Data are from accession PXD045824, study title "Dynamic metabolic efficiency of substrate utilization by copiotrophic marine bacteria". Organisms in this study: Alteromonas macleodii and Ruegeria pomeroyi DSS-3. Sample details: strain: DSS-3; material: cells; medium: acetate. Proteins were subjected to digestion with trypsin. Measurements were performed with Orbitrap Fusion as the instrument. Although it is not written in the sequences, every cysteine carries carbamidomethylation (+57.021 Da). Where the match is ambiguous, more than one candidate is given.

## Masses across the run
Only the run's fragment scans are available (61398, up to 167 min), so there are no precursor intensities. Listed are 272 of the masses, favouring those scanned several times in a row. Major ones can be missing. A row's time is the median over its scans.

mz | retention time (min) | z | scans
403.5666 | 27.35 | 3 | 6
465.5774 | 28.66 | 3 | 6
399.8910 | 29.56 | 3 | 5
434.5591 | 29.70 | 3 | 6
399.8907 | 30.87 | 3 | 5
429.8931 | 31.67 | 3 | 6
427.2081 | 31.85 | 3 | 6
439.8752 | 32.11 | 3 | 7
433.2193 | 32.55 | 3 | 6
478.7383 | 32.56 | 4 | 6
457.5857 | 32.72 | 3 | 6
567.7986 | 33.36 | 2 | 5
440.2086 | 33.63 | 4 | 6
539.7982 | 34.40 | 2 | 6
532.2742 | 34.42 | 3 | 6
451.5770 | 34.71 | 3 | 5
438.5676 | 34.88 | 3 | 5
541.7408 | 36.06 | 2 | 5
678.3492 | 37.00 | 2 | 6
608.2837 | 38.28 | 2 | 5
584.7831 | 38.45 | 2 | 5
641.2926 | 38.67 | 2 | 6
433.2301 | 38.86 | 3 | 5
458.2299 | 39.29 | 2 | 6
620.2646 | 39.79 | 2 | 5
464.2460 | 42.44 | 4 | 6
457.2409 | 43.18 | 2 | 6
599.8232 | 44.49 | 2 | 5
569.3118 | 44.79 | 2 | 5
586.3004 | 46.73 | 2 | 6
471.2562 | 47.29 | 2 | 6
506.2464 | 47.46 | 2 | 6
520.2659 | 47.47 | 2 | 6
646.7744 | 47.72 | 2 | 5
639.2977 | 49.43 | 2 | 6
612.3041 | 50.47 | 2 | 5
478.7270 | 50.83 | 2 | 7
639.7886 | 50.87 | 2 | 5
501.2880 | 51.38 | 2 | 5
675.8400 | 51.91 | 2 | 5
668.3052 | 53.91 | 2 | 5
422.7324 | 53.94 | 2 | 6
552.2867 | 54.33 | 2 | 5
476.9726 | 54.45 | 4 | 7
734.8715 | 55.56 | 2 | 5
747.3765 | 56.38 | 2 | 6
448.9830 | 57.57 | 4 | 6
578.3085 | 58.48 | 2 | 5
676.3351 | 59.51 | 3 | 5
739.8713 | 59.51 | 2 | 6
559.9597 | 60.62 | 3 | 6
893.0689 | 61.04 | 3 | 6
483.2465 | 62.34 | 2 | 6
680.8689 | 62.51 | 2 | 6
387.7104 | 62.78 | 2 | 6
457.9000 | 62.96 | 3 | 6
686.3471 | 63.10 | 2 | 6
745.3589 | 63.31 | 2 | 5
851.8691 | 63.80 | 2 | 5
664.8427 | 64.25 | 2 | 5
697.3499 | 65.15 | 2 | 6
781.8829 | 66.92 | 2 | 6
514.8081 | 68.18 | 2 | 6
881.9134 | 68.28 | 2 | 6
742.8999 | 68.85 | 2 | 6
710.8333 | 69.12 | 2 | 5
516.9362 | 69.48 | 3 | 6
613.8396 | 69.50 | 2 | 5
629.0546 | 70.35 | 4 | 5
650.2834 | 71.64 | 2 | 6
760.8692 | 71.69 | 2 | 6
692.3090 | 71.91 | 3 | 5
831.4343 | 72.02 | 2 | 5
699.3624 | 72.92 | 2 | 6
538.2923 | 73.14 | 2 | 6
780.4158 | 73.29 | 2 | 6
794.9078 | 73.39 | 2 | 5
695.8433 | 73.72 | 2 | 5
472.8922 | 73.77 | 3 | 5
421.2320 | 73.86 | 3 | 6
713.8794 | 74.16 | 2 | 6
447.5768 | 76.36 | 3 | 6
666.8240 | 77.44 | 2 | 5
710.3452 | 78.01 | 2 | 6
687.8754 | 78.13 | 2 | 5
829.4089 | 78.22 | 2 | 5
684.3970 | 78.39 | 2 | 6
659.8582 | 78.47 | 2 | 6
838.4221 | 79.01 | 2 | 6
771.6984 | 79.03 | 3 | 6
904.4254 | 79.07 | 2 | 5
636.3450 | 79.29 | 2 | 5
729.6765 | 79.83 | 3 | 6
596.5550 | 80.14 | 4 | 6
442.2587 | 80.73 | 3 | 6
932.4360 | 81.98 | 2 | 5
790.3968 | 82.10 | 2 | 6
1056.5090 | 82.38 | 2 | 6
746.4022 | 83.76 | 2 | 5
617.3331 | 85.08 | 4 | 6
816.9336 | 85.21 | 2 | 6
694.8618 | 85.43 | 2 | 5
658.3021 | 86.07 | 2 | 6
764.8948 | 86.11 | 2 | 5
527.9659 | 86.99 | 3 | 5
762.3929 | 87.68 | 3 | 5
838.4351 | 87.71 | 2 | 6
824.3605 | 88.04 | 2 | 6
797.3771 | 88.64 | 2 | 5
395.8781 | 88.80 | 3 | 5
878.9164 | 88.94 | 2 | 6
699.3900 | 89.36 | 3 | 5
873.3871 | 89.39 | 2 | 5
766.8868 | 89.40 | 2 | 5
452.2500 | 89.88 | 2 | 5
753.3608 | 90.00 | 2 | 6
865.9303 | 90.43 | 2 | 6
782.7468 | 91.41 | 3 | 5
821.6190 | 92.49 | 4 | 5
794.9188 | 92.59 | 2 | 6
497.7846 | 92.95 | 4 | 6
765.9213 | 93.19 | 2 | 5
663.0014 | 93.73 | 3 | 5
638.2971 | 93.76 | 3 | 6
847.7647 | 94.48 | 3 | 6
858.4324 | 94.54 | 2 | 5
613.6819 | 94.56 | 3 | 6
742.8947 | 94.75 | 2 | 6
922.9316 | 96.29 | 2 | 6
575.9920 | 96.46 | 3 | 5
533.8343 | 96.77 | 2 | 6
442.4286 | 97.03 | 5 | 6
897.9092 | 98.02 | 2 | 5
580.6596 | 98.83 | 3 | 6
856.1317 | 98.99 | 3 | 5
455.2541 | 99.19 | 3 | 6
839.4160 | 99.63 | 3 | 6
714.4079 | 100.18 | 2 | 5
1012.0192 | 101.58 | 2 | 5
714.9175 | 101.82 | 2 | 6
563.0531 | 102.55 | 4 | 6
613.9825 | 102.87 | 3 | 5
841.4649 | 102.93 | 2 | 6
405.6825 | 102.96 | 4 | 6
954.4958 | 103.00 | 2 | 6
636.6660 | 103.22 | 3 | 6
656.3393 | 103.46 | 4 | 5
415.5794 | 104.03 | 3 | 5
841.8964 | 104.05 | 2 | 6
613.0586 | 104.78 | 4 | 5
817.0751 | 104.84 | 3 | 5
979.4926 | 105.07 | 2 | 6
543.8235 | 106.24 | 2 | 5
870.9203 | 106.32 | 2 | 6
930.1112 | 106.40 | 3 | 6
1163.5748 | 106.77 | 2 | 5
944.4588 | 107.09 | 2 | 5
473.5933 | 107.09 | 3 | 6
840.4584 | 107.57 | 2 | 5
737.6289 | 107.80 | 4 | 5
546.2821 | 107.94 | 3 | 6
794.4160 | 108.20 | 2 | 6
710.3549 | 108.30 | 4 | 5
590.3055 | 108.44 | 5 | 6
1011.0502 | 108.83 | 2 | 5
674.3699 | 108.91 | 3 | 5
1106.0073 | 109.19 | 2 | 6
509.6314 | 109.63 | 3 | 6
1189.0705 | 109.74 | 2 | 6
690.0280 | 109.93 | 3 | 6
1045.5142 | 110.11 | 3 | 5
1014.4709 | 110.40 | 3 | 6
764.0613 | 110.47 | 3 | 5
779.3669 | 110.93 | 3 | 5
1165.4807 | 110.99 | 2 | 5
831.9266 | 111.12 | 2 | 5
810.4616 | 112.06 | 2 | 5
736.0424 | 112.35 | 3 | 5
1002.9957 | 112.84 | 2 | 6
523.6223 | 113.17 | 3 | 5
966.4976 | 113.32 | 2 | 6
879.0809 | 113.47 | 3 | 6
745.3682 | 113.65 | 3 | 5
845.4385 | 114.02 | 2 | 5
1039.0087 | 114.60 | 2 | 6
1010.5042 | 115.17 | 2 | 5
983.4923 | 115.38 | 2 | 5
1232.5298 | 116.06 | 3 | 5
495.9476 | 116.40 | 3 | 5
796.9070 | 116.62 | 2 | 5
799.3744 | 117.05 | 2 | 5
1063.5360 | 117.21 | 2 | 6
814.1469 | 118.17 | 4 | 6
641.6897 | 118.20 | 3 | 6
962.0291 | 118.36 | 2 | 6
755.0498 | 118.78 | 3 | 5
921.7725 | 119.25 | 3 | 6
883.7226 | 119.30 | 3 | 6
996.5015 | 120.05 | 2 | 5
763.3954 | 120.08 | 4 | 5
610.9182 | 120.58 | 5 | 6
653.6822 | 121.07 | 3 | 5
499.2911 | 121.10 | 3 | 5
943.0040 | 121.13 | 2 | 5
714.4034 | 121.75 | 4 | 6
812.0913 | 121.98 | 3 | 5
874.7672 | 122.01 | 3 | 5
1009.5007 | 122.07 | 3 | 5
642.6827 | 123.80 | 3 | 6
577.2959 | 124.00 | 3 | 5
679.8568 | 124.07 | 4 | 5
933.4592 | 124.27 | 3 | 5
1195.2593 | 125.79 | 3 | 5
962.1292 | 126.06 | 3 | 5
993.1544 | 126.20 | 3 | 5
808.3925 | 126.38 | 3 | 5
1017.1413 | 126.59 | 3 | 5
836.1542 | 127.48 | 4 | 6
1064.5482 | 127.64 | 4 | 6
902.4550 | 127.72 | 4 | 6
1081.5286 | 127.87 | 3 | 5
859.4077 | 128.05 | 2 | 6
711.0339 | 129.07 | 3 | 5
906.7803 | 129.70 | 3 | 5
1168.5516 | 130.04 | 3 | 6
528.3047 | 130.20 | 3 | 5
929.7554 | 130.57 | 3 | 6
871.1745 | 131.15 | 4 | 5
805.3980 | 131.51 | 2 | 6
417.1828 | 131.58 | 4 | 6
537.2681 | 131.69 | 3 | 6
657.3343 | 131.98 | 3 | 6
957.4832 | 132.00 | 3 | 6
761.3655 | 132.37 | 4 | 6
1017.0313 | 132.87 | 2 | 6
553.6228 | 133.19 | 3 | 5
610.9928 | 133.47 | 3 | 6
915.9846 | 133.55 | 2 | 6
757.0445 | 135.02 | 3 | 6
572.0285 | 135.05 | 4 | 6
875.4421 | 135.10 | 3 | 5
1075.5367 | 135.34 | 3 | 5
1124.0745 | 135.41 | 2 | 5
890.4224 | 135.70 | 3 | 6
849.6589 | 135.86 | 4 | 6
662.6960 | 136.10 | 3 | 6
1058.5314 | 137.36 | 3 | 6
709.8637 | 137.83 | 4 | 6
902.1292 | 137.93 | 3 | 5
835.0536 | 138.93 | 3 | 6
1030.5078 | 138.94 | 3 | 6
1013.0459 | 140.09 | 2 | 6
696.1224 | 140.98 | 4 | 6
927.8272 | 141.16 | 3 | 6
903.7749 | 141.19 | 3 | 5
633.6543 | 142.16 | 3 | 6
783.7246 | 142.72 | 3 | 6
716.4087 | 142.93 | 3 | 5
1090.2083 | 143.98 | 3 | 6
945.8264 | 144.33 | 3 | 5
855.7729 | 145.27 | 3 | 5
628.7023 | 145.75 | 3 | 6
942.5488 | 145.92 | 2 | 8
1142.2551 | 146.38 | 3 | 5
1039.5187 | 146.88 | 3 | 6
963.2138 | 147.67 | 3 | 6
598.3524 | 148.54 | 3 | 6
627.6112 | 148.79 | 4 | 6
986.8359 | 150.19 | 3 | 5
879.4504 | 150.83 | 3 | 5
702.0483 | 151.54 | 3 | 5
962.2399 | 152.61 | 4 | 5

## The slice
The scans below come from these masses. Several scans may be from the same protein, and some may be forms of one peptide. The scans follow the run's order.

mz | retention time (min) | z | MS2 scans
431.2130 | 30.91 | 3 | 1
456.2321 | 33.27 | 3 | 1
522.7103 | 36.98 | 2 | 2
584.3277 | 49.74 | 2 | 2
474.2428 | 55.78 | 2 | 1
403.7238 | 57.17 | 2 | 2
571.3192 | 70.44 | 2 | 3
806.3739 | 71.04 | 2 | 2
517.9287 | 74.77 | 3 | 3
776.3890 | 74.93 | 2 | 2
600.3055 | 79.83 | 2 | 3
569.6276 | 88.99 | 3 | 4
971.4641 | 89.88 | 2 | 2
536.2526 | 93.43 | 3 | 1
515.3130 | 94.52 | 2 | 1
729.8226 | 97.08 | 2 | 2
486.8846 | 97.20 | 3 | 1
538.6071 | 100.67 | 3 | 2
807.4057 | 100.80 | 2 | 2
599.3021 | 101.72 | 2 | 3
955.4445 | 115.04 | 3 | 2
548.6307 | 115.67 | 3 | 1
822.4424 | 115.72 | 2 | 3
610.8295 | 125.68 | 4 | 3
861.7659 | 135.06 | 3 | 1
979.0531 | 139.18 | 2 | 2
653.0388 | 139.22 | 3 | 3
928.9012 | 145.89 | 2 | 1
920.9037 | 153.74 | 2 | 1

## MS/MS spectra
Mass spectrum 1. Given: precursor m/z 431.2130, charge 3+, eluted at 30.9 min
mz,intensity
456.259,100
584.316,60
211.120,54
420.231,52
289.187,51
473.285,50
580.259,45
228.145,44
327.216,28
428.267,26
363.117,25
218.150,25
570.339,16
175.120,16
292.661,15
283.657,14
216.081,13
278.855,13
Sequence: ARVEQQCMAAK
Estimated probability: 99%
Could also be: none found
Annotation: b2-NH3+ at 211.120, y2+ at 218.150, b2+ at 228.145, b5-H2O++ at 283.657, y3+ at 289.187, b5++ at 292.661, b3+ at 327.216, int CMA at 363.117, y4+ at 420.231, b4+ at 456.259, y5+ at 580.259, b5+ at 584.316

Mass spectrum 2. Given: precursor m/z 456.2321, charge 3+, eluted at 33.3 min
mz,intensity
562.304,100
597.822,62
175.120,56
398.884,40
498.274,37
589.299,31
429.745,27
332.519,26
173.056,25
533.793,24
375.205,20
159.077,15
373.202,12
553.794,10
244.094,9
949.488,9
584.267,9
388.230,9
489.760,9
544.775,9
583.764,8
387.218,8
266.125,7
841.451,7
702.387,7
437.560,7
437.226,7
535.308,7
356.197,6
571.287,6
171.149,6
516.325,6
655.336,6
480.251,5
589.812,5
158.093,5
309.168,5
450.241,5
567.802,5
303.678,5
Sequence: GDAGAHLRPTTDR
Estimated probability: 99%
Could also be: none found
Annotation: y1-NH3+ at 158.093, b2+ at 173.056, y1+ at 175.120, b3+ at 244.094, int GAH at 266.125, y6++ at 373.202, y10+++ at 375.205, y11+++ at 398.884, y7++ at 429.745, y12+++ at 437.226, y12+++ M+1 at 437.560, y8-NH3++ at 489.760, y8++ at 498.274, y9++ at 533.793, y10-NH3++ at 553.794, y10++ at 562.304, y5-H2O+ at 571.287, y5+ at 589.299, y11++ at 597.822, y12++ at 655.336, y7-NH3+ at 841.451

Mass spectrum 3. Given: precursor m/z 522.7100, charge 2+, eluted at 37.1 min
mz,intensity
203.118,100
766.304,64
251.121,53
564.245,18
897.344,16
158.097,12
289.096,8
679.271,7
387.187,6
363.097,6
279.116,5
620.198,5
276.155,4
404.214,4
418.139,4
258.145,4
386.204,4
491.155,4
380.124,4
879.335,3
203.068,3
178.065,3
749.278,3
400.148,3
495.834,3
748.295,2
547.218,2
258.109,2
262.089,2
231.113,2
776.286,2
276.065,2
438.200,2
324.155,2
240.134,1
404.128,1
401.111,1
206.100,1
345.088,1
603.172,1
Sequence: FMSDCQEK
Estimated probability: 99%
Could also be: none found
Annotation: int SD at 203.068, a2+ at 251.121, int QE at 258.109, y2-H2O+ at 258.145, int DC at 276.065, y2+ at 276.155, b2+ at 279.116, int CQ at 289.096, int SDC-H2O at 345.088, int SDC at 363.097, y3-H2O+ at 386.204, y3-NH3+ at 387.187, y3+ at 404.214, int CQE at 418.139, int SDCQ at 491.155, y4-NH3+ at 547.218, y4+ at 564.245, y5+ at 679.271, y6-H2O+ at 748.295, y6-NH3+ at 749.278, y6+ at 766.304, y7-H2O+ at 879.335, y7+ at 897.344

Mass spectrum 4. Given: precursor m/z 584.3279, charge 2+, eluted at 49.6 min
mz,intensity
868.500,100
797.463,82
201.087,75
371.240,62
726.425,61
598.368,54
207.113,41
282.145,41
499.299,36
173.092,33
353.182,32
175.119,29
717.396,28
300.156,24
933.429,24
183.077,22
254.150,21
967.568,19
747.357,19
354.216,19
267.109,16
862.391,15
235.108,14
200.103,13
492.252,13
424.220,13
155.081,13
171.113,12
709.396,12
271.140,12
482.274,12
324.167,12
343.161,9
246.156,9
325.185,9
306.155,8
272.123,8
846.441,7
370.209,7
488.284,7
Sequence: EAVAAQVQPVR
Estimated probability: 99%
Could also be: none found
Annotation: int AV at 171.113, a2+ at 173.092, y1+ at 175.119, b2-H2O+ at 183.077, int AQ at 200.103, b2+ at 201.087, int AAQ at 271.140, b3-H2O+ at 282.145, b3+ at 300.156, int VQP at 325.185, b4-H2O+ at 353.182, y3-NH3+ at 354.216, int VAAQ at 370.209, y3+ at 371.240, b5-H2O+ at 424.220, y4-NH3+ at 482.274, y4+ at 499.299, y5+ at 598.368, y6-NH3+ at 709.396, y6+ at 726.425, y7+ at 797.463, y8+ at 868.500, y9+ at 967.568

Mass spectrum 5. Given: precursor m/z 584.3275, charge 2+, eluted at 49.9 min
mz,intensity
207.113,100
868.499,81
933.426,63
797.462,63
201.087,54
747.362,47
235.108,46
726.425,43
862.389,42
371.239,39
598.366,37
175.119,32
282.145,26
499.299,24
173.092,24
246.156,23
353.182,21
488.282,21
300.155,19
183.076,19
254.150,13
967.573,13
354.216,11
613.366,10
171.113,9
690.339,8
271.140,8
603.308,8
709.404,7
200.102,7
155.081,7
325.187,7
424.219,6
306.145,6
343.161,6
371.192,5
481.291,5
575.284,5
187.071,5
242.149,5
Same precursor as scan 4 and at about the same time. The peaks in common include scan 4's y1+, y3+, y4+, y5+, y6+, y7+, y8+ and y9+.
Sequence: EAVAAQVQPVR
Estimated probability: 99%
Could also be: none found
Annotation: int AV at 171.113, a2+ at 173.092, y1+ at 175.119, b2-H2O+ at 183.076, int AQ at 200.102, b2+ at 201.087, int AVA at 242.149, int AAQ at 271.140, b3-H2O+ at 282.145, b3+ at 300.155, int VQP at 325.187, b4-H2O+ at 353.182, y3-NH3+ at 354.216, b4+ at 371.192, y3+ at 371.239, b5-H2O+ at 424.219, y4-H2O+ at 481.291, y4+ at 499.299, y5+ at 598.366, y6-NH3+ at 709.404, y6+ at 726.425, y7+ at 797.462, y8+ at 868.499, y9+ at 967.573
Another precursor seems to contribute: AYADGSDLEAR (2+), giving b2+ at 235.108, y2+ at 246.156, b3+ at 306.145, y4+ at 488.282, y5+ at 603.308, y6+ at 690.339, y7+ at 747.362, y8+ at 862.389, y9+ at 933.426

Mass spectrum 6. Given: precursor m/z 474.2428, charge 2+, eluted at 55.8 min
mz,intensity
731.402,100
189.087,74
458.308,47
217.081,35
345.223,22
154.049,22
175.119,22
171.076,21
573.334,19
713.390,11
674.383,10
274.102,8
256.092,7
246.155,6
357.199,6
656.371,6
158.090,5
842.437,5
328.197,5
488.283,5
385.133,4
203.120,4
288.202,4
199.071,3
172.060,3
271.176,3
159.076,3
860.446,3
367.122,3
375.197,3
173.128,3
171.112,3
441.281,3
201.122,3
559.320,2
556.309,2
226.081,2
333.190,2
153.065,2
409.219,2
Sequence: SEGTDLGLR
Estimated probability: 99%
Could also be: none found
Annotation: y1-NH3+ at 158.090, int GT at 159.076, int LG at 171.112, y1+ at 175.119, a2+ at 189.087, b2-H2O+ at 199.071, b2+ at 217.081, b3-H2O+ at 256.092, y2-NH3+ at 271.176, b3+ at 274.102, y2+ at 288.202, y3-NH3+ at 328.197, y3+ at 345.223, y7-H2O++ at 357.199, y4-NH3+ at 441.281, y4+ at 458.308, y5-NH3+ at 556.309, y5+ at 573.334, y6-H2O+ at 656.371, y6+ at 674.383, y7-H2O+ at 713.390, y7+ at 731.402, y8-H2O+ at 842.437, y8+ at 860.446
Another precursor seems to contribute: ATVHIKDPALEAR (3+), giving y2+ at 246.155, y3+ at 375.197, b4+ at 409.219, y4+ at 488.283, y5+ at 559.320

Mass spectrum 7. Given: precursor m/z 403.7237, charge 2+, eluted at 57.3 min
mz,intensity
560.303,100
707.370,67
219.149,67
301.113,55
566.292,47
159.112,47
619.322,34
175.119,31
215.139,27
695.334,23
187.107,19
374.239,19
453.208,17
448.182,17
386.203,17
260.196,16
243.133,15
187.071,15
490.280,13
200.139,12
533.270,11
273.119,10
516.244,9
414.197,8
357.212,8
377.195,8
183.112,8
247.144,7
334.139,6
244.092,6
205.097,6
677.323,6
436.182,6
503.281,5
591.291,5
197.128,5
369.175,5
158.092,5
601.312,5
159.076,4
Sequence: VFGENIK
Estimated probability: 99%
Could also be: none found
Annotation: a2+ at 219.149, b2+ at 247.144, y2+ at 260.196, int GEN at 301.113, int FGE at 334.139, y3-NH3+ at 357.212, y3+ at 374.239, int GENI at 414.197, int FGEN at 448.182, y4+ at 503.281, y5+ at 560.303, y6+ at 707.370

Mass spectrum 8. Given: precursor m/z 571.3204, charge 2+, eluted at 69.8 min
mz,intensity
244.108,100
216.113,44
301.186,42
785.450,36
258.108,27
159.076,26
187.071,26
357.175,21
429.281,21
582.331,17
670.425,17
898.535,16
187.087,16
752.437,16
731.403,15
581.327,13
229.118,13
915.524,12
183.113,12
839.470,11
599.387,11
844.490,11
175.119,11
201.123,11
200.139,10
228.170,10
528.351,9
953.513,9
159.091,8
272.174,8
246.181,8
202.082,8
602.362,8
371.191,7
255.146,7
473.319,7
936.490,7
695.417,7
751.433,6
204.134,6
Sequence: GWIDAAVKPGK
Estimated probability: 99%
Could also be: none found
Annotation: int DA-CO at 159.076, imm W at 159.091, int DA at 187.071, int ID-CO at 201.123, y2+ at 204.134, a2+ at 216.113, int VK at 228.170, int ID at 229.118, b2+ at 244.108, int DAA at 258.108, y3+ at 301.186, int DAAV at 357.175, int IDAA at 371.191, y4+ at 429.281, y5+ at 528.351, y6+ at 599.387, y7+ at 670.425, y8+ at 785.450, y9+ at 898.535
Another precursor seems to contribute: QVGVTGQQAIEEGLRK (3+), giving y4+ at 473.319, y5+ at 602.362, y6+ at 731.403, y7+ at 844.490, y8+ at 915.524

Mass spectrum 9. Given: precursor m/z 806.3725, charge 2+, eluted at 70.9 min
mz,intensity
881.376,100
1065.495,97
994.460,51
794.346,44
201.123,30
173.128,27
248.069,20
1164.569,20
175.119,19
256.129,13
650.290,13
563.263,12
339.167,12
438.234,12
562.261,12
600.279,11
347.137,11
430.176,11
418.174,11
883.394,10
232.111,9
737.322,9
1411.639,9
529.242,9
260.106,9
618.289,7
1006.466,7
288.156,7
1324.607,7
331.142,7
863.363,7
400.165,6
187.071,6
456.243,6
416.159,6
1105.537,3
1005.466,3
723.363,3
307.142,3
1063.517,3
Sequence: SLSCVAISGSGTGMER
Estimated probability: 99%
Could also be: none found
Annotation: a2+ at 173.128, y1+ at 175.119, b2+ at 201.123, int CV-CO at 232.111, int SC at 248.069, int CV at 260.106, b3+ at 288.156, int CVA at 331.142, int SCV at 347.137, y3-NH3+ at 418.174, b4-H2O+ at 430.176, b5-H2O+ at 529.242, b6-H2O+ at 600.279, b6+ at 618.289, y6+ at 650.290, y7+ at 737.322, y8+ at 794.346, y9-H2O+ at 863.363, y9+ at 881.376, y10+ at 994.460, y11+ at 1065.495, y12+ at 1164.569, y13+ at 1324.607, y14+ at 1411.639

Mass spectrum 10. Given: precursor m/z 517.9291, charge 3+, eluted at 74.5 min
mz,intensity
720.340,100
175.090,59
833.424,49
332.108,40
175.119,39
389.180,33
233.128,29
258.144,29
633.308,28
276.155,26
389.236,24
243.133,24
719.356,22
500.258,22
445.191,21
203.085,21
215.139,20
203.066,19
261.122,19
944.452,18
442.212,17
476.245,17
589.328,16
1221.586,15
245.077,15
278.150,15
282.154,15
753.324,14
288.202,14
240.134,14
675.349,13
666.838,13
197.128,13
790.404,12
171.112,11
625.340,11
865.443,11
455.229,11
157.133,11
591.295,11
Sequence: AMKPYQLSDELEK
Estimated probability: 99%
Could also be: none found
Annotation: a2+ at 175.090, int SD at 203.066, b2+ at 203.085, int EL-CO at 215.139, int PY-CO at 233.128, int EL at 243.133, int DE at 245.077, y2-H2O+ at 258.144, int PY at 261.122, y2+ at 276.155, int SDE at 332.108, int PYQ at 389.180, y3+ at 389.236, int LSDE at 445.191, b5+ at 591.295, y5+ at 633.308, y11-NH3++ at 666.838, y11++ at 675.349, b6+ at 719.356, y6+ at 720.340, y7+ at 833.424, y8-NH3+ at 944.452

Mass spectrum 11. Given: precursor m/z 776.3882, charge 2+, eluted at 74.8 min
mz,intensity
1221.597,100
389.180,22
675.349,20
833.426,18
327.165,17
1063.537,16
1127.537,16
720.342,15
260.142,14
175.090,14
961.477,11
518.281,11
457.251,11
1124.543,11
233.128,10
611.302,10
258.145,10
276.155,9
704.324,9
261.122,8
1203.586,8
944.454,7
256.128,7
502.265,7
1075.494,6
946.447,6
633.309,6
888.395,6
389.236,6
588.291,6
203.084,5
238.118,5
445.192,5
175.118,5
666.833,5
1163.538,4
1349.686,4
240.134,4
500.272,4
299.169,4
The same neutral mass as scan 10, at another charge and at about the same time. Shared peaks include that scan's b2+, y2+, y3+, y5+, y6+, y7+ and y11++.
Sequence: AMKPYQLSDELEK
Estimated probability: 99%
Could also be: none found
Annotation: a2+ at 175.090, b2+ at 203.084, int PY-CO at 233.128, y2-H2O+ at 258.145, int MK at 260.142, int PY at 261.122, y2+ at 276.155, int PYQ at 389.180, y3+ at 389.236, int LSDE at 445.192, y4-H2O+ at 500.272, int PYQL at 502.265, y4+ at 518.281, y10++ at 611.302, y5+ at 633.309, y11-NH3++ at 666.833, y11++ at 675.349, int PYQLSD at 704.324, y6+ at 720.342, y7+ at 833.426, y8-NH3+ at 944.454, y8+ at 961.477, y9+ at 1124.543, b10+ at 1163.538, y10-H2O+ at 1203.586, y10+ at 1221.597, y11+ at 1349.686

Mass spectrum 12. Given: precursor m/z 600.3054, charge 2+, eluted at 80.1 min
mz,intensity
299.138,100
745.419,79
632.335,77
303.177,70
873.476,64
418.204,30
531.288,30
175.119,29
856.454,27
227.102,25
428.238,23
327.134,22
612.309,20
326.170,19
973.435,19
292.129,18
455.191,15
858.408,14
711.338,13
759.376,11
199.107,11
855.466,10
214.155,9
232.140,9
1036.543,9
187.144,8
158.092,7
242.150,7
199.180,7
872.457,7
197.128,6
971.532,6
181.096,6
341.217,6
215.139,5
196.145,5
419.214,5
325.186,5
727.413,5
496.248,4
Sequence: YYQLTIDAGR
Estimated probability: 99%
Could also be: none found
Annotation: y1-NH3+ at 158.092, y1+ at 175.119, int LT-CO at 187.144, int LT-H2O at 197.128, int QL-CO at 214.155, int LT at 215.139, y2+ at 232.140, int QL at 242.150, int YQ at 292.129, a2+ at 299.138, y3+ at 303.177, b2+ at 327.134, y4+ at 418.204, y8-H2O++ at 428.238, b3+ at 455.191, y5+ at 531.288, y6+ at 632.335, y7-H2O+ at 727.413, y7+ at 745.419, y8-H2O+ at 855.466, y8-NH3+ at 856.454, y8+ at 873.476, y9+ at 1036.543
Another precursor seems to contribute: PEVIFPGPEGR (2+), giving b2+ at 227.102, b3+ at 326.170, y6+ at 612.309, y7+ at 759.376, y8+ at 872.457, y9+ at 971.532

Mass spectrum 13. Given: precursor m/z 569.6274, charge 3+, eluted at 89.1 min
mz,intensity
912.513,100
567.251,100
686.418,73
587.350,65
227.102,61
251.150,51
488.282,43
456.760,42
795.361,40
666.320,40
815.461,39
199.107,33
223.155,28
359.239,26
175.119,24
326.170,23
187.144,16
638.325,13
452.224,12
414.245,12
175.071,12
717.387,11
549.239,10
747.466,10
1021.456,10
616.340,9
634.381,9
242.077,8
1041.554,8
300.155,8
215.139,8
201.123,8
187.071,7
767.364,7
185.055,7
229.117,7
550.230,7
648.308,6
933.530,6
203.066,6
Sequence: HLSNDVEPEVVEALR
Estimated probability: 99%
Could also be: none found
Annotation: y1+ at 175.119, int EP-CO at 199.107, int LS at 201.123, a2+ at 223.155, int EP at 227.102, int VE at 229.117, b2+ at 251.150, int VEA at 300.155, int VEP at 326.170, y3+ at 359.239, b4+ at 452.224, y8++ at 456.760, y4+ at 488.282, b5-H2O+ at 549.239, b5+ at 567.251, y5+ at 587.350, a6+ at 638.325, b6-H2O+ at 648.308, b6+ at 666.320, y6+ at 686.418, a7+ at 767.364, b7+ at 795.361, y7+ at 815.461, y8+ at 912.513, b9+ at 1021.456, y9+ at 1041.554

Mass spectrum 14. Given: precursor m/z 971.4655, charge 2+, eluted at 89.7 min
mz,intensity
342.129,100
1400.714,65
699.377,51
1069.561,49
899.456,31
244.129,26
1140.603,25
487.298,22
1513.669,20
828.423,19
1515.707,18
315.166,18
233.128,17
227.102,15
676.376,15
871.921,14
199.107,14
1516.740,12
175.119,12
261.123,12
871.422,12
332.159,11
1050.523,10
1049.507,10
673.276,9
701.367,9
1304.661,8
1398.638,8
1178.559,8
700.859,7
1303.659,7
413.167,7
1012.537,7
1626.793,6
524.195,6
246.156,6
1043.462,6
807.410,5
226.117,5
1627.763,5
Sequence: EAPEDPYAGLAEPDQLAR
Estimated probability: 99%
Could also be: none found
Annotation: y1+ at 175.119, int PE-CO at 199.107, int PE at 227.102, int PY-CO at 233.128, y2+ at 246.156, int PY at 261.123, int PYA at 332.159, int PED at 342.129, int APED at 413.167, y4+ at 487.298, b5-H2O+ at 524.195, y6+ at 699.377, y13++ at 700.859, y13++ M+1 at 701.367, y7+ at 828.423, y16++ at 871.422, y16++ M+1 at 871.921, y8+ at 899.456, y9+ at 1012.537, b10+ at 1043.462, y10+ at 1069.561, y11+ at 1140.603, y12+ at 1303.659, y12+ M+1 at 1304.661, y13+ at 1400.714, y15-NH3+ at 1627.763
Another precursor seems to contribute: SGVAINGYEGGQMPLYQR (2+), giving b3+ at 244.129, b4+ at 315.166, y5+ at 676.376, y10+ at 1178.559, y12+ at 1398.638

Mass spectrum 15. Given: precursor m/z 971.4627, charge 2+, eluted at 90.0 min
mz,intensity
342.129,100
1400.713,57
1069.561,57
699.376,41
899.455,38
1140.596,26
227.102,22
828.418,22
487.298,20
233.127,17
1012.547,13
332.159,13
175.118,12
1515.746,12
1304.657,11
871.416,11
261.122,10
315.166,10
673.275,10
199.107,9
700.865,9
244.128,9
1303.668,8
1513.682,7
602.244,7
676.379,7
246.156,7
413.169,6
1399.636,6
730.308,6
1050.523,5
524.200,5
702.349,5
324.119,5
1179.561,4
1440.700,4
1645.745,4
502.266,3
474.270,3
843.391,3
Same precursor as scan 14 and at about the same time. Recurring here: scan 14's y8+, y9+, y10+, y11+, y12+, y13+, y13++ and y16++.
Sequence: EAPEDPYAGLAEPDQLAR
Estimated probability: 99%
Could also be: none found
Annotation: y1+ at 175.118, int PE-CO at 199.107, int PE at 227.102, int PY-CO at 233.127, y2+ at 246.156, int PY at 261.122, int PED-H2O at 324.119, int PYA at 332.159, int PED at 342.129, y4+ at 487.298, int PYAGL at 502.266, b5-H2O+ at 524.200, int PEDPY at 602.244, y6+ at 699.376, y13++ at 700.865, y7+ at 828.418, y16++ at 871.416, y8+ at 899.455, y9+ at 1012.547, y10+ at 1069.561, y11+ at 1140.596, y12+ at 1303.668, y13+ at 1400.713, y14+ at 1515.746

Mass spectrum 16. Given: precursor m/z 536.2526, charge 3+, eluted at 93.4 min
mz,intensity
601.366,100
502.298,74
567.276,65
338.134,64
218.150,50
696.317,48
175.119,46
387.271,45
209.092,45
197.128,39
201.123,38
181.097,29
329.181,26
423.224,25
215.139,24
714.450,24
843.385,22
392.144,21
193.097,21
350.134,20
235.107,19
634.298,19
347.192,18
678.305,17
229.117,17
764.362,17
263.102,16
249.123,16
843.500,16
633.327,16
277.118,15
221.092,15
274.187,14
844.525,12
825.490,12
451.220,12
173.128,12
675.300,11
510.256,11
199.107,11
Sequence: LKDFEMFEGYEAK
Estimated probability: 99%
Could also be: none found
Annotation: y2-NH3+ at 201.123, y2+ at 218.150, y3-H2O+ at 329.181, y3+ at 347.192, int EGY at 350.134, int DFE at 392.144, y4+ at 510.256, y5+ at 567.276, b5+ at 633.327, y6-H2O+ at 678.305, y6+ at 696.317, b6+ at 764.362, y7+ at 843.385
Another precursor seems to contribute: EPEIVDLVR (2+), giving y1+ at 175.119, y2+ at 274.187, y3+ at 387.271, y4+ at 502.298, y5+ at 601.366, y6+ at 714.450

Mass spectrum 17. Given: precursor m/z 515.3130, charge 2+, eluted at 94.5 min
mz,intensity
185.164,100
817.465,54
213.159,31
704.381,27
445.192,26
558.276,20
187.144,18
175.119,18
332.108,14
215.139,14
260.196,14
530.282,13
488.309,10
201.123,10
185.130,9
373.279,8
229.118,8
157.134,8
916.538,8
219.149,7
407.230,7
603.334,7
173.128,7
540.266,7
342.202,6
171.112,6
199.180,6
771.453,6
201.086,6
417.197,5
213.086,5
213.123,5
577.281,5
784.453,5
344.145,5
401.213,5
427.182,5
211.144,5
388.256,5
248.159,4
Sequence: LVLTDDLIK
Estimated probability: 99%
Could also be: none found
Annotation: a2+ at 185.164, int LT-CO at 187.144, int DL-CO at 201.123, b2+ at 213.159, int LT at 215.139, int DL at 229.118, y2+ at 260.196, int TDD at 332.108, int DLI at 342.202, int DDL at 344.145, y3+ at 373.279, int LTDD at 445.192, y4+ at 488.309, y5+ at 603.334, y6+ at 704.381, y7+ at 817.465, y8+ at 916.538

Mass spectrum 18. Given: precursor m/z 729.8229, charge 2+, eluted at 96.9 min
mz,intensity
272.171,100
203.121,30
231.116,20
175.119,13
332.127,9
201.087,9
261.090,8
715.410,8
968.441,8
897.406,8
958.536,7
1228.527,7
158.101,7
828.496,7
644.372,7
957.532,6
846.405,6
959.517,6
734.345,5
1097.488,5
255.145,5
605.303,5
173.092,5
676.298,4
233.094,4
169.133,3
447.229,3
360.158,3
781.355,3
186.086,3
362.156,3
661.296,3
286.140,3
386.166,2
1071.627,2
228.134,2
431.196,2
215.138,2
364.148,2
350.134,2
Sequence: MVMEAYEAFDPR
Estimated probability: 99%
Could also be: none found
Annotation: y1+ at 175.119, a2+ at 203.121, b2+ at 231.116, int ME-CO at 233.094, y2-NH3+ at 255.145, int ME at 261.090, y2+ at 272.171, int MEA at 332.127, int VME at 360.158, b3+ at 362.156, int EAY at 364.148, int VMEA at 431.196, y5+ at 605.303, y6+ at 734.345, y7+ at 897.406, y8+ at 968.441, y9+ at 1097.488, y10+ at 1228.527
Another precursor seems to contribute: AEANLELAGVELAR (2+), giving b2+ at 201.087, b4+ at 386.166, y6+ at 644.372, y7+ at 715.410, y8+ at 828.496, y9+ at 957.532

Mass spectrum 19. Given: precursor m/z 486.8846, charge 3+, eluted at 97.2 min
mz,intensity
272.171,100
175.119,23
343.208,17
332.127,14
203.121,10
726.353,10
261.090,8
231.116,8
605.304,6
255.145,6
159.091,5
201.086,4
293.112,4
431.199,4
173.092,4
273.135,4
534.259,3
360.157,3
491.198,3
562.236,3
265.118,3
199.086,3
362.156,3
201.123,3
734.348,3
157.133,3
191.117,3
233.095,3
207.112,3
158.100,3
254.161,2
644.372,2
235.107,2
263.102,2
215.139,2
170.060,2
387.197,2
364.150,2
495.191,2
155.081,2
The same neutral mass as scan 18, in a different charge state and at about the same time. Shared peaks include scan 18's b2+, b3+, y1+, y2+, y5+ and y6+.
Sequence: MVMEAYEAFDPR
Estimated probability: 99%
Could also be: none found
Annotation: int EA-CO at 173.092, y1+ at 175.119, int EA at 201.086, a2+ at 203.121, int AY-CO at 207.112, b2+ at 231.116, int ME-CO at 233.095, int AY at 235.107, y2-H2O+ at 254.161, y2-NH3+ at 255.145, int ME at 261.090, int FD at 263.102, int YE-CO at 265.118, y2+ at 272.171, int YE at 293.112, int MEA at 332.127, int VME at 360.157, b3+ at 362.156, int EAY at 364.150, y3+ at 387.197, b4+ at 491.198, int MEAY at 495.191, b5+ at 562.236, y5+ at 605.304, y6+ at 734.348

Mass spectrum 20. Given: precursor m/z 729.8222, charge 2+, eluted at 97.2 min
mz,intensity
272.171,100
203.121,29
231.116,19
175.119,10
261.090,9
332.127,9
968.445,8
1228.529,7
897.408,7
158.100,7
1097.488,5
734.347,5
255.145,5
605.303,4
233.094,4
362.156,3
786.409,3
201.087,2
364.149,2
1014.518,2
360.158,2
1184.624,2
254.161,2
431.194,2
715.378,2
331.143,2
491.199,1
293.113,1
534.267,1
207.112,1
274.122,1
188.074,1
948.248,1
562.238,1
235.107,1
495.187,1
The same precursor as scan 18 and at about the same time. Recurring here: that scan's y1+, y2+, y5+, y6+, y7+, y8+, y9+ and y10+.
Sequence: MVMEAYEAFDPR
Estimated probability: 99%
Could also be: none found
Annotation: y1+ at 175.119, int EA at 201.087, a2+ at 203.121, int AY-CO at 207.112, b2+ at 231.116, int ME-CO at 233.094, int AY at 235.107, y2-H2O+ at 254.161, y2-NH3+ at 255.145, int ME at 261.090, y2+ at 272.171, int YE at 293.113, int MEA at 332.127, int VME at 360.158, b3+ at 362.156, int EAY at 364.149, int VMEA at 431.194, b4+ at 491.199, int MEAY at 495.187, y4+ at 534.267, b5+ at 562.238, y5+ at 605.303, y6+ at 734.347, y7+ at 897.408, y8+ at 968.445, y9+ at 1097.488, y10+ at 1228.529

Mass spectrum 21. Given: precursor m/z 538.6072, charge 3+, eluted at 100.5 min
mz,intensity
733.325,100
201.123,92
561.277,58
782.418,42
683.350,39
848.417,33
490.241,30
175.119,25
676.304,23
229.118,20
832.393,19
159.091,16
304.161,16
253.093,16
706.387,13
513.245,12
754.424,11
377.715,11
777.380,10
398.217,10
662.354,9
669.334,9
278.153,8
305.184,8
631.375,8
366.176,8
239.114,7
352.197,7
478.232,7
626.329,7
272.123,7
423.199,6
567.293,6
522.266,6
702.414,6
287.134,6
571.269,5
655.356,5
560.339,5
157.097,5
Sequence: FLHDLGVVGDAWER
Estimated probability: 99%
Could also be: none found
Annotation: int GV at 157.097, imm W at 159.091, y1+ at 175.119, int DL-CO at 201.123, int DL at 229.118, int HD at 253.093, int VGD at 272.123, y2-NH3+ at 287.134, y2+ at 304.161, int LHD at 366.176, b3+ at 398.217, int HDLG at 423.199, y3+ at 490.241, b4+ at 513.245, y4+ at 561.277, b5+ at 626.329, a6+ at 655.356, y5+ at 676.304, b6+ at 683.350, y6+ at 733.325, a7+ at 754.424, b7+ at 782.418, y7+ at 832.393
Another precursor seems to contribute: THLVSPAMAAAAALTGK (3+), giving b2+ at 239.114, y3+ at 305.184, b3+ at 352.197, y6+ at 560.339, y7+ at 631.375, y8+ at 702.414, b7+ at 706.387

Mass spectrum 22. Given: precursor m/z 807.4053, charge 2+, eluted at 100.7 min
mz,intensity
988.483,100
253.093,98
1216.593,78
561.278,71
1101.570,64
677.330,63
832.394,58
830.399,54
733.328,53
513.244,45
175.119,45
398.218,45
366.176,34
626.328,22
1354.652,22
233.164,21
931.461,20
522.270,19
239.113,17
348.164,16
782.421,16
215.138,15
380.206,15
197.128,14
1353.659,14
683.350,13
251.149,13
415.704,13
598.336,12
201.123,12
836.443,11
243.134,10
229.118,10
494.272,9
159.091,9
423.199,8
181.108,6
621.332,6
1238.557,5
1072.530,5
The same neutral mass as scan 21, at another charge and at about the same time. Shared peaks include that scan's b4+, b5+, b6+, b7+, y1+, y4+, y6+ and y7+.
Sequence: FLHDLGVVGDAWER
Estimated probability: 99%
Could also be: none found
Annotation: imm W at 159.091, y1+ at 175.119, int DL-CO at 201.123, int DL at 229.118, a2+ at 233.164, int LH at 251.149, int HD at 253.093, int LHD at 366.176, b3-H2O+ at 380.206, b3+ at 398.218, int HDLG at 423.199, b4+ at 513.244, y4+ at 561.278, a5+ at 598.336, b5+ at 626.328, y12++ at 677.330, b6+ at 683.350, y6+ at 733.328, b7+ at 782.421, y7+ at 832.394, y8+ at 931.461, y9+ at 988.483, y10+ at 1101.570, y11+ at 1216.593, y12+ at 1353.659, y12+ M+1 at 1354.652

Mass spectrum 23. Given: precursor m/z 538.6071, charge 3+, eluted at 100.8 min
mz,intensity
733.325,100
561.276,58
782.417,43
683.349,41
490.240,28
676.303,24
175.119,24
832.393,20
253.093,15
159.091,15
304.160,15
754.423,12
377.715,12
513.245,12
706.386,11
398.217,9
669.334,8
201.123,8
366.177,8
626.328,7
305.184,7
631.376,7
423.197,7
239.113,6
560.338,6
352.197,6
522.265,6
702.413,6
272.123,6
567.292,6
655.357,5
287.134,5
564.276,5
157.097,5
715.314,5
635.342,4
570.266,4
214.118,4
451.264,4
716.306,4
The same precursor as scan 21 and at about the same time. Shared peaks include that scan's b7+, y1+, y2+, y3+, y4+, y5+, y6+ and y7+.
Sequence: FLHDLGVVGDAWER
Estimated probability: 99%
Could also be: none found
Annotation: int GV at 157.097, imm W at 159.091, y1+ at 175.119, int HD at 253.093, int VGD at 272.123, y2-NH3+ at 287.134, y2+ at 304.160, int LHD at 366.177, b3+ at 398.217, int HDLG at 423.197, y3+ at 490.240, b4+ at 513.245, y4+ at 561.276, b5+ at 626.328, a6+ at 655.357, y5+ at 676.303, b6+ at 683.349, y6-H2O+ at 715.314, y6+ at 733.325, a7+ at 754.423, b7+ at 782.417, y7+ at 832.393
Another precursor seems to contribute: THLVSPAMAAAAALTGK (3+), giving b2+ at 239.113, y3+ at 305.184, b3+ at 352.197, b4+ at 451.264, y6+ at 560.338, y7+ at 631.376, y8+ at 702.413, b7+ at 706.386

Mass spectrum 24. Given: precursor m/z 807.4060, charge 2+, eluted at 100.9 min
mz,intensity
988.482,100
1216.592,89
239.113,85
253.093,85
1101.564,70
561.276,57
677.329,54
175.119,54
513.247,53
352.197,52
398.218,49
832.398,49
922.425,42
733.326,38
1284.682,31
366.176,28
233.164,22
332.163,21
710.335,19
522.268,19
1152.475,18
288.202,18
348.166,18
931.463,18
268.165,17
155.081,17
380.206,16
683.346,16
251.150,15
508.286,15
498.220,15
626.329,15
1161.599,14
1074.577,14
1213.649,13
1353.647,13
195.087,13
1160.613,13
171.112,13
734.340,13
Same precursor as scan 22 and at about the same time. The peaks in common include scan 22's y6+, y7+, y8+, y9+, y10+, y11+, y12+ and y12++.
Sequence: FLHDLGVVGDAWER
Estimated probability: 99%
Could also be: none found
Annotation: int LG at 171.112, y1+ at 175.119, a2+ at 233.164, int LH at 251.150, int HD at 253.093, int LHD at 366.176, b3-H2O+ at 380.206, b3+ at 398.218, b4+ at 513.247, y4+ at 561.276, b5+ at 626.329, y12++ at 677.329, b6+ at 683.346, y6+ at 733.326, y7+ at 832.398, y8+ at 931.463, y9+ at 988.482, y10+ at 1101.564, y11+ at 1216.592, y12+ at 1353.647

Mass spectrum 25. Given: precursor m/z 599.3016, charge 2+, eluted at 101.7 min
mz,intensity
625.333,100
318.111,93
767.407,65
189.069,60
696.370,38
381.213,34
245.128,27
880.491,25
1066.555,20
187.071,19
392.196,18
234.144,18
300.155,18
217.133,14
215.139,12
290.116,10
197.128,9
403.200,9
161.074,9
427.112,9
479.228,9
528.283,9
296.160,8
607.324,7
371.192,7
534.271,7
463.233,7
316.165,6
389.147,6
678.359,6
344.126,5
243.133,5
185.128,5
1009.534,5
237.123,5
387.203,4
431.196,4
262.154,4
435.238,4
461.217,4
Sequence: MGEIAAPFFSK
Estimated probability: 99%
Could also be: none found
Annotation: a2+ at 161.074, int IA at 185.128, int GE at 187.071, b2+ at 189.069, int EI-CO at 215.139, int PF-CO at 217.133, y2+ at 234.144, int EI at 243.133, int PF at 245.128, a3+ at 290.116, int GEI at 300.155, int APF at 316.165, b3+ at 318.111, int GEIA at 371.192, y3+ at 381.213, int AAPF at 387.203, int PFF at 392.196, a4+ at 403.200, b4+ at 431.196, int APFF at 463.233, int PFFS at 479.228, y4+ at 528.283, y5-H2O+ at 607.324, y5+ at 625.333, y6-H2O+ at 678.359, y6+ at 696.370, y7+ at 767.407, y8+ at 880.491, y9+ at 1009.534, y10+ at 1066.555

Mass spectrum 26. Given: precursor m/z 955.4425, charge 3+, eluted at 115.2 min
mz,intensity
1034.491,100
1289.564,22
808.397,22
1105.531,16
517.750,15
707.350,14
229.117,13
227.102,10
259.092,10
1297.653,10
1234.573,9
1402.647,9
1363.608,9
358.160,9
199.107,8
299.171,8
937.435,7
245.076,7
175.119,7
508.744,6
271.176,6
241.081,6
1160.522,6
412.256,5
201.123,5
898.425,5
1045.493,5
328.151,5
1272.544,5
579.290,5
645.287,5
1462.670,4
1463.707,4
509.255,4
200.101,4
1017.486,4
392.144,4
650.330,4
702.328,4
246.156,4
Sequence: AAGVLNEDQFDEIVEEAPETGATTMAR
Estimated probability: 99%
Could also be: none found
Annotation: y1+ at 175.119, int PE-CO at 199.107, b3+ at 200.101, int VE-CO at 201.123, int PE at 227.102, int VE at 229.117, int EE-H2O at 241.081, int ED at 245.076, y2+ at 246.156, int EE at 259.092, a4+ at 271.176, b4+ at 299.171, int PET at 328.151, int DEI at 358.160, int FDE at 392.144, b5+ at 412.256, y10-H2O++ at 508.744, y10++ at 517.750, y5+ at 579.290, y6+ at 650.330, y7+ at 707.350, y8+ at 808.397, b9+ at 898.425, y9+ at 937.435, y10+ at 1034.491, b10+ at 1045.493, y11+ at 1105.531, b11+ at 1160.522, y12+ at 1234.573, b12-NH3+ at 1272.544, b12+ at 1289.564, y13+ at 1363.608, b13+ at 1402.647, y14+ at 1462.670

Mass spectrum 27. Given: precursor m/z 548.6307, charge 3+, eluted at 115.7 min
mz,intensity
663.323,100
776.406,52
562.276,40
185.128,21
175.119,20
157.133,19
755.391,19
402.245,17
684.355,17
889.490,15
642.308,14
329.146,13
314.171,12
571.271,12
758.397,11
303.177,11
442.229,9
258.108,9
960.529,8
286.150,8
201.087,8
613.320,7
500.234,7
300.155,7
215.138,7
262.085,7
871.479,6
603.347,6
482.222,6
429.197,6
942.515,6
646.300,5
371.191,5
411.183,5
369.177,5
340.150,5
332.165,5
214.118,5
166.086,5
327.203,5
Sequence: LAELDAAALLTCVQR
Estimated probability: 99%
Could also be: none found
Annotation: a2+ at 157.133, y1+ at 175.119, b2+ at 185.128, int AE at 201.087, int AAA at 214.118, int LT at 215.138, int DAA at 258.108, int TC at 262.085, y2-NH3+ at 286.150, int LDA at 300.155, y2+ at 303.177, b3+ at 314.171, int AAAL at 327.203, int DAAA at 329.146, y5++ at 332.165, int LDAA at 371.191, y3+ at 402.245, int AELD at 429.197, y4+ at 562.276, b6+ at 613.320, y5-NH3+ at 646.300, y5+ at 663.323, b7+ at 684.355, b8+ at 755.391, y6-H2O+ at 758.397, y6+ at 776.406, y7-H2O+ at 871.479, y7+ at 889.490, y8-H2O+ at 942.515, y8+ at 960.529

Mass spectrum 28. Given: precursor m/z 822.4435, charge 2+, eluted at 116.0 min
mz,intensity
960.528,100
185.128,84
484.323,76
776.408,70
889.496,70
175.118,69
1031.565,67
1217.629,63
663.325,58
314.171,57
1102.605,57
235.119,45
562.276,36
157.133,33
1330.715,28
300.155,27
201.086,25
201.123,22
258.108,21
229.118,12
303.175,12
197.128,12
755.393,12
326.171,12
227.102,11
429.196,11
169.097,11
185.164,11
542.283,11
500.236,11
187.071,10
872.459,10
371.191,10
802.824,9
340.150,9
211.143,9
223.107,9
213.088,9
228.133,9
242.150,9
The same neutral mass as scan 27, at another charge and at about the same time. Shared peaks include that scan's b8+, y1+, y2+, y4+, y5+, y6+, y7+ and y8+.
Sequence: LAELDAAALLTCVQR
Estimated probability: 99%
Could also be: none found
Annotation: a2+ at 157.133, y1+ at 175.118, b2+ at 185.128, int DA at 187.071, int AE at 201.086, int LD-CO at 201.123, int VQ at 228.133, int LD at 229.118, int DAA at 258.108, int LDA at 300.155, y2+ at 303.175, b3+ at 314.171, int LDAA at 371.191, int AELD at 429.196, b5+ at 542.283, y4+ at 562.276, y5+ at 663.325, b8+ at 755.393, y6+ at 776.408, y7-NH3+ at 872.459, y7+ at 889.496, y8+ at 960.528, y9+ at 1031.565, y10+ at 1102.605, y11+ at 1217.629, y12+ at 1330.715

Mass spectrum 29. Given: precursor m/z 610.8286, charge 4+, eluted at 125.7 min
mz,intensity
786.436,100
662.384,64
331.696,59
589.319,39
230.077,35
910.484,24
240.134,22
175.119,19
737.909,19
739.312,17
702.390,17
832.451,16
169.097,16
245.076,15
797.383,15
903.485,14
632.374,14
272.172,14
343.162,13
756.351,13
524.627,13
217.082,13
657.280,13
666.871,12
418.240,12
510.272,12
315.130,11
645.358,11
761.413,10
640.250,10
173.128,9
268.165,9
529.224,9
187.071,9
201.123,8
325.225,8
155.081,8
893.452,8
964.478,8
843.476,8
Sequence: DNLGEQVLPAALSLIEDPHRPR
Estimated probability: 99%
Could also be: none found
Annotation: int PA at 169.097, int LS-CO at 173.128, y1+ at 175.119, int GE at 187.071, int LS at 201.123, int ED-CO at 217.082, b2+ at 230.077, int PAA at 240.134, int ED at 245.076, y2+ at 272.172, int GEQ at 315.130, y5++ at 331.696, b3+ at 343.162, y8++ at 510.272, y14+++ at 524.627, b5+ at 529.224, b6-NH3+ at 640.250, y5-NH3+ at 645.358, b6+ at 657.280, y5+ at 662.384, y11++ at 666.871, y12++ at 702.390, y13++ at 737.909, b7+ at 756.351, y14++ at 786.436

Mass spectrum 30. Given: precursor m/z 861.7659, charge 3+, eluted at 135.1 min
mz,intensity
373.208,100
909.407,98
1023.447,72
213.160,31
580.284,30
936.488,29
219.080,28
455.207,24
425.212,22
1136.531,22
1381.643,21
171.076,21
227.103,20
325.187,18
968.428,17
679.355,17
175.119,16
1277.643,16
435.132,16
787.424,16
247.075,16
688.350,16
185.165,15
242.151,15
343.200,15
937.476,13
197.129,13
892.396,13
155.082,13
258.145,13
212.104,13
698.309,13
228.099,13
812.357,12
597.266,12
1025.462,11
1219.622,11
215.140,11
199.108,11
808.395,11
Sequence: DMGTGLLVTSLIGSTINPNTGDYSR selected as M+1
Estimated probability: 90%
Could also be: none found
Annotation: y1+ at 175.119, int LV-CO at 185.165, int TI-H2O at 197.129, int NP at 212.104, int LV at 213.160, int TI at 215.140, a2+ at 219.080, b2+ at 247.075, int IGS at 258.145, int INP at 325.187, y3+ at 425.212, y8++ at 455.207, y5+ at 597.266, y6+ at 698.309, y7+ at 812.357, y8-NH3+ at 892.396, y8+ at 909.407, y9+ at 1023.447, y10+ at 1136.531, y13+ at 1381.643

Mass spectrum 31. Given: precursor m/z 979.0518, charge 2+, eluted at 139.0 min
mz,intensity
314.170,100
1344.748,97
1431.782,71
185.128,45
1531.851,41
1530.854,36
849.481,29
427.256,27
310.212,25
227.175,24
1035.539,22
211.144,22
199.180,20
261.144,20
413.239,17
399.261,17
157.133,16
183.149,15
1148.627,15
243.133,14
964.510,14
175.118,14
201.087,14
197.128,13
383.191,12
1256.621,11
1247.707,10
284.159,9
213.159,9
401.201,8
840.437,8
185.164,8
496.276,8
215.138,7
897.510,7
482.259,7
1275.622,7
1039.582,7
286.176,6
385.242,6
Sequence: LAEIVSPVIADLGYELVR
Estimated probability: 99%
Could also be: none found
Annotation: a2+ at 157.133, y1+ at 175.118, b2+ at 185.128, int IV-CO at 185.164, int PV at 197.128, int AE at 201.087, int IV at 213.159, int EI-CO at 215.138, int EI at 243.133, int VSP at 284.159, a3+ at 286.176, int PVI at 310.212, b3+ at 314.170, a4+ at 399.261, int AEIV at 413.239, b4+ at 427.256, int PVIAD at 496.276, y7+ at 849.481, y8+ at 964.510, y9+ at 1035.539, y10+ at 1148.627, y11+ at 1247.707, y12+ at 1344.748, y13+ at 1431.782, y14+ at 1530.854, y14+ M+1 at 1531.851

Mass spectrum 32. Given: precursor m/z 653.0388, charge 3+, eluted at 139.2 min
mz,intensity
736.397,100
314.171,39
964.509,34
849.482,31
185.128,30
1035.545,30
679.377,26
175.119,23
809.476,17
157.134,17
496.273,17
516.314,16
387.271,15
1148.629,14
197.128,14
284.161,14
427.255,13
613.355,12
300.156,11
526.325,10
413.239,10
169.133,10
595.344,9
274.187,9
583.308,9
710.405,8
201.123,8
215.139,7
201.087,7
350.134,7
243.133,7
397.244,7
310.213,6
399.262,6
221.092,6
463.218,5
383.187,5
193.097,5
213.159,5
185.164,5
Same neutral mass as scan 31, in a different charge state and at about the same time. Recurring here: that scan's b2+, b3+, b4+, y1+, y7+, y8+, y9+ and y10+.
Sequence: LAEIVSPVIADLGYELVR
Estimated probability: 99%
Could also be: none found
Annotation: a2+ at 157.134, int PV-CO at 169.133, y1+ at 175.119, b2+ at 185.128, int IV-CO at 185.164, int GY-CO at 193.097, int PV at 197.128, int AE at 201.087, int IV at 213.159, int EI-CO at 215.139, int GY at 221.092, int EI at 243.133, y2+ at 274.187, int VSP at 284.161, int IAD at 300.156, int PVI at 310.213, b3+ at 314.171, int GYE at 350.134, y3+ at 387.271, int IVSP at 397.244, a4+ at 399.262, int AEIV at 413.239, b4+ at 427.255, int LGYE at 463.218, int PVIAD at 496.273, y4+ at 516.314, b5+ at 526.325, b6-H2O+ at 595.344, b6+ at 613.355, y5+ at 679.377, b7+ at 710.405, y6+ at 736.397, b8+ at 809.476, y7+ at 849.482, y8+ at 964.509, y9+ at 1035.545, y10+ at 1148.629

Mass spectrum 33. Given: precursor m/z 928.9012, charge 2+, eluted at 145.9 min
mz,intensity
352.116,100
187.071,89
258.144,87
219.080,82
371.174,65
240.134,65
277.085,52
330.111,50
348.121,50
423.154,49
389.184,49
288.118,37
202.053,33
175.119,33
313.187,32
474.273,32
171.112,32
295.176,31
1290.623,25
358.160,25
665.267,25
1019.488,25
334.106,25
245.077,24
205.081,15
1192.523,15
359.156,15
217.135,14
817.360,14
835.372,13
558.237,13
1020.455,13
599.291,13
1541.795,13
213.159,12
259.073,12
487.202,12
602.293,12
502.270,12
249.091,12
Sequence: GLSMISDMIDELEAM(ox)EG
Estimated probability: 99%
Could also be: none found
Annotation: b2+ at 171.112, y2-H2O+ at 187.071, y2+ at 205.081, int SM at 219.080, b3-H2O+ at 240.134, int DE at 245.077, int M(ox)E-CO at 249.091, b3+ at 258.144, int M(ox)E-H2O at 259.073, int M(ox)E at 277.085, y3-CH4SO+ at 288.118, int EAM(ox)-H2O at 330.111, y3-H2O+ at 334.106, int EAM(ox) at 348.121, y3+ at 352.116, int IDE at 358.160, y4-CH4SO+ at 359.156, b4-H2O+ at 371.174, b4+ at 389.184, y4+ at 423.154, a5+ at 474.273, int DELE at 487.202, b5+ at 502.270, b8-H2O+ at 817.360, b8+ at 835.372, b11+ at 1192.523

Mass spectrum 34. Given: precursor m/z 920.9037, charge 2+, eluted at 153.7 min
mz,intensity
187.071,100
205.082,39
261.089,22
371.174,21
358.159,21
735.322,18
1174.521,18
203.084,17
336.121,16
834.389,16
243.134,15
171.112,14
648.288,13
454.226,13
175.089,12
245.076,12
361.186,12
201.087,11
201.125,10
Against scan 33, the neutral mass is about 16.00 Da lighter. Recurring here: scan 33's b2+ and y2+. Shifted by that mass: scan 33's y3+ to 336.121.
Sequence: GLSMISDMIDELEAMEG
Estimated probability: 60%
Could also be: something else (40%)
Annotation: b2+ at 171.112, int AM-CO at 175.089, y2-H2O+ at 187.071, int EA at 201.087, int LS at 201.125, int AM at 203.084, y2+ at 205.082, int EL at 243.134, int DE at 245.076, int ME at 261.089, y3+ at 336.121, int IDE at 358.159, b4-H2O+ at 371.174, b11-H2O+ at 1174.521

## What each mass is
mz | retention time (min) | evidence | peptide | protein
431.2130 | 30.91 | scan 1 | ARVEQQCMAAK | Uncharacterized protein (Q5LRP1)
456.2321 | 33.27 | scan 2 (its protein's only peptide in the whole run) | GDAGAHLRPTTDR | Methyltransferase, putative (Q5LM26) (rests on one peptide)
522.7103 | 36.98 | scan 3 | FMSDCQEK | pepF
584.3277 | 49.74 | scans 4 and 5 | EAVAAQVQPVR | Uncharacterized protein (Q5LRP1)
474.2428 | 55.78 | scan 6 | SEGTDLGLR | PmbA (Q5LMX0)
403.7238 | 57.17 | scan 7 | VFGENIK | pepF
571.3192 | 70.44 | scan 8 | GWIDAAVKPGK | pepF
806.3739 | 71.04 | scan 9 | SLSCVAISGSGTGMER | PmbA (Q5LMX0)
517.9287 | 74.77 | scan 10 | AMKPYQLSDELEK | pepF
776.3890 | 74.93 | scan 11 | AMKPYQLSDELEK | pepF
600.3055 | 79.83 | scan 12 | YYQLTIDAGR | pepF
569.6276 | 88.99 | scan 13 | HLSNDVEPEVVEALR | pepF
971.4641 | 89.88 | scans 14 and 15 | EAPEDPYAGLAEPDQLAR | PmbA (Q5LMX0)
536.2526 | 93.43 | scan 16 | LKDFEMFEGYEAK | rimP
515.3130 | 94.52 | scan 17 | LVLTDDLIK | rimP
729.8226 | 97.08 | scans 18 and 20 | MVMEAYEAFDPR | pepF
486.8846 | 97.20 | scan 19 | MVMEAYEAFDPR | pepF
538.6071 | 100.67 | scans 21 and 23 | FLHDLGVVGDAWER | pepF
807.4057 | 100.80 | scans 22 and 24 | FLHDLGVVGDAWER | pepF
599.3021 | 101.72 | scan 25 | MGEIAAPFFSK | pepF
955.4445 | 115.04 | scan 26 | AAGVLNEDQFDEIVEEAPETGATTMAR | rimP
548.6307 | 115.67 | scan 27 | LAELDAAALLTCVQR | pepF
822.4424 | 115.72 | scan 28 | LAELDAAALLTCVQR | pepF
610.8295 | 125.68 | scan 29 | DNLGEQVLPAALSLIEDPHRPR | PmbA (Q5LMX0)
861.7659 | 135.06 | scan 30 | DMGTGLLVTSLIGSTINPNTGDYSR selected as M+1 | PmbA (Q5LMX0)
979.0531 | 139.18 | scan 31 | LAEIVSPVIADLGYELVR | rimP
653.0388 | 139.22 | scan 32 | LAEIVSPVIADLGYELVR | rimP
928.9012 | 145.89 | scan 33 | GLSMISDMIDELEAM(ox)EG | pepF
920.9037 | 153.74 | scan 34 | GLSMISDMIDELEAMEG (uncertain) | pepF, if the peptide is right

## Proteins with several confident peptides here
- Scans 1, 4 and 5: 2 peptides of Uncharacterized protein (SPO2084, Q5LRP1). These scans cover residues 109-119 and 131-141 of its 171 residues.
- Scans 3, 7, 8, 10, 11, 12, 13, 18, 19, 20, 21, 22, 23, 24, 25, 27, 28 and 33: 11 peptides of Oligoendopeptidase F (pepF, Q5LTK1). These scans cover residues 62-76, 95-104, 107-114, 159-185, 230-236, 266-280, 332-365 and 590-606 of its 606 residues. Scan 34 may belong here too.
- Scans 6, 9, 14, 15, 29 and 30: 5 peptides of PmbA (SPO3442, Q5LMX0). These scans cover residues 69-77, 110-127, 198-213, 288-309 and 385-409 of its 468 residues.
- Scans 16, 17, 26, 31 and 32: 4 peptides of Ribosome maturation factor RimP (rimP, Q5LWL1). These scans cover residues 15-32, 96-108, 158-166 and 174-200 of its 208 residues.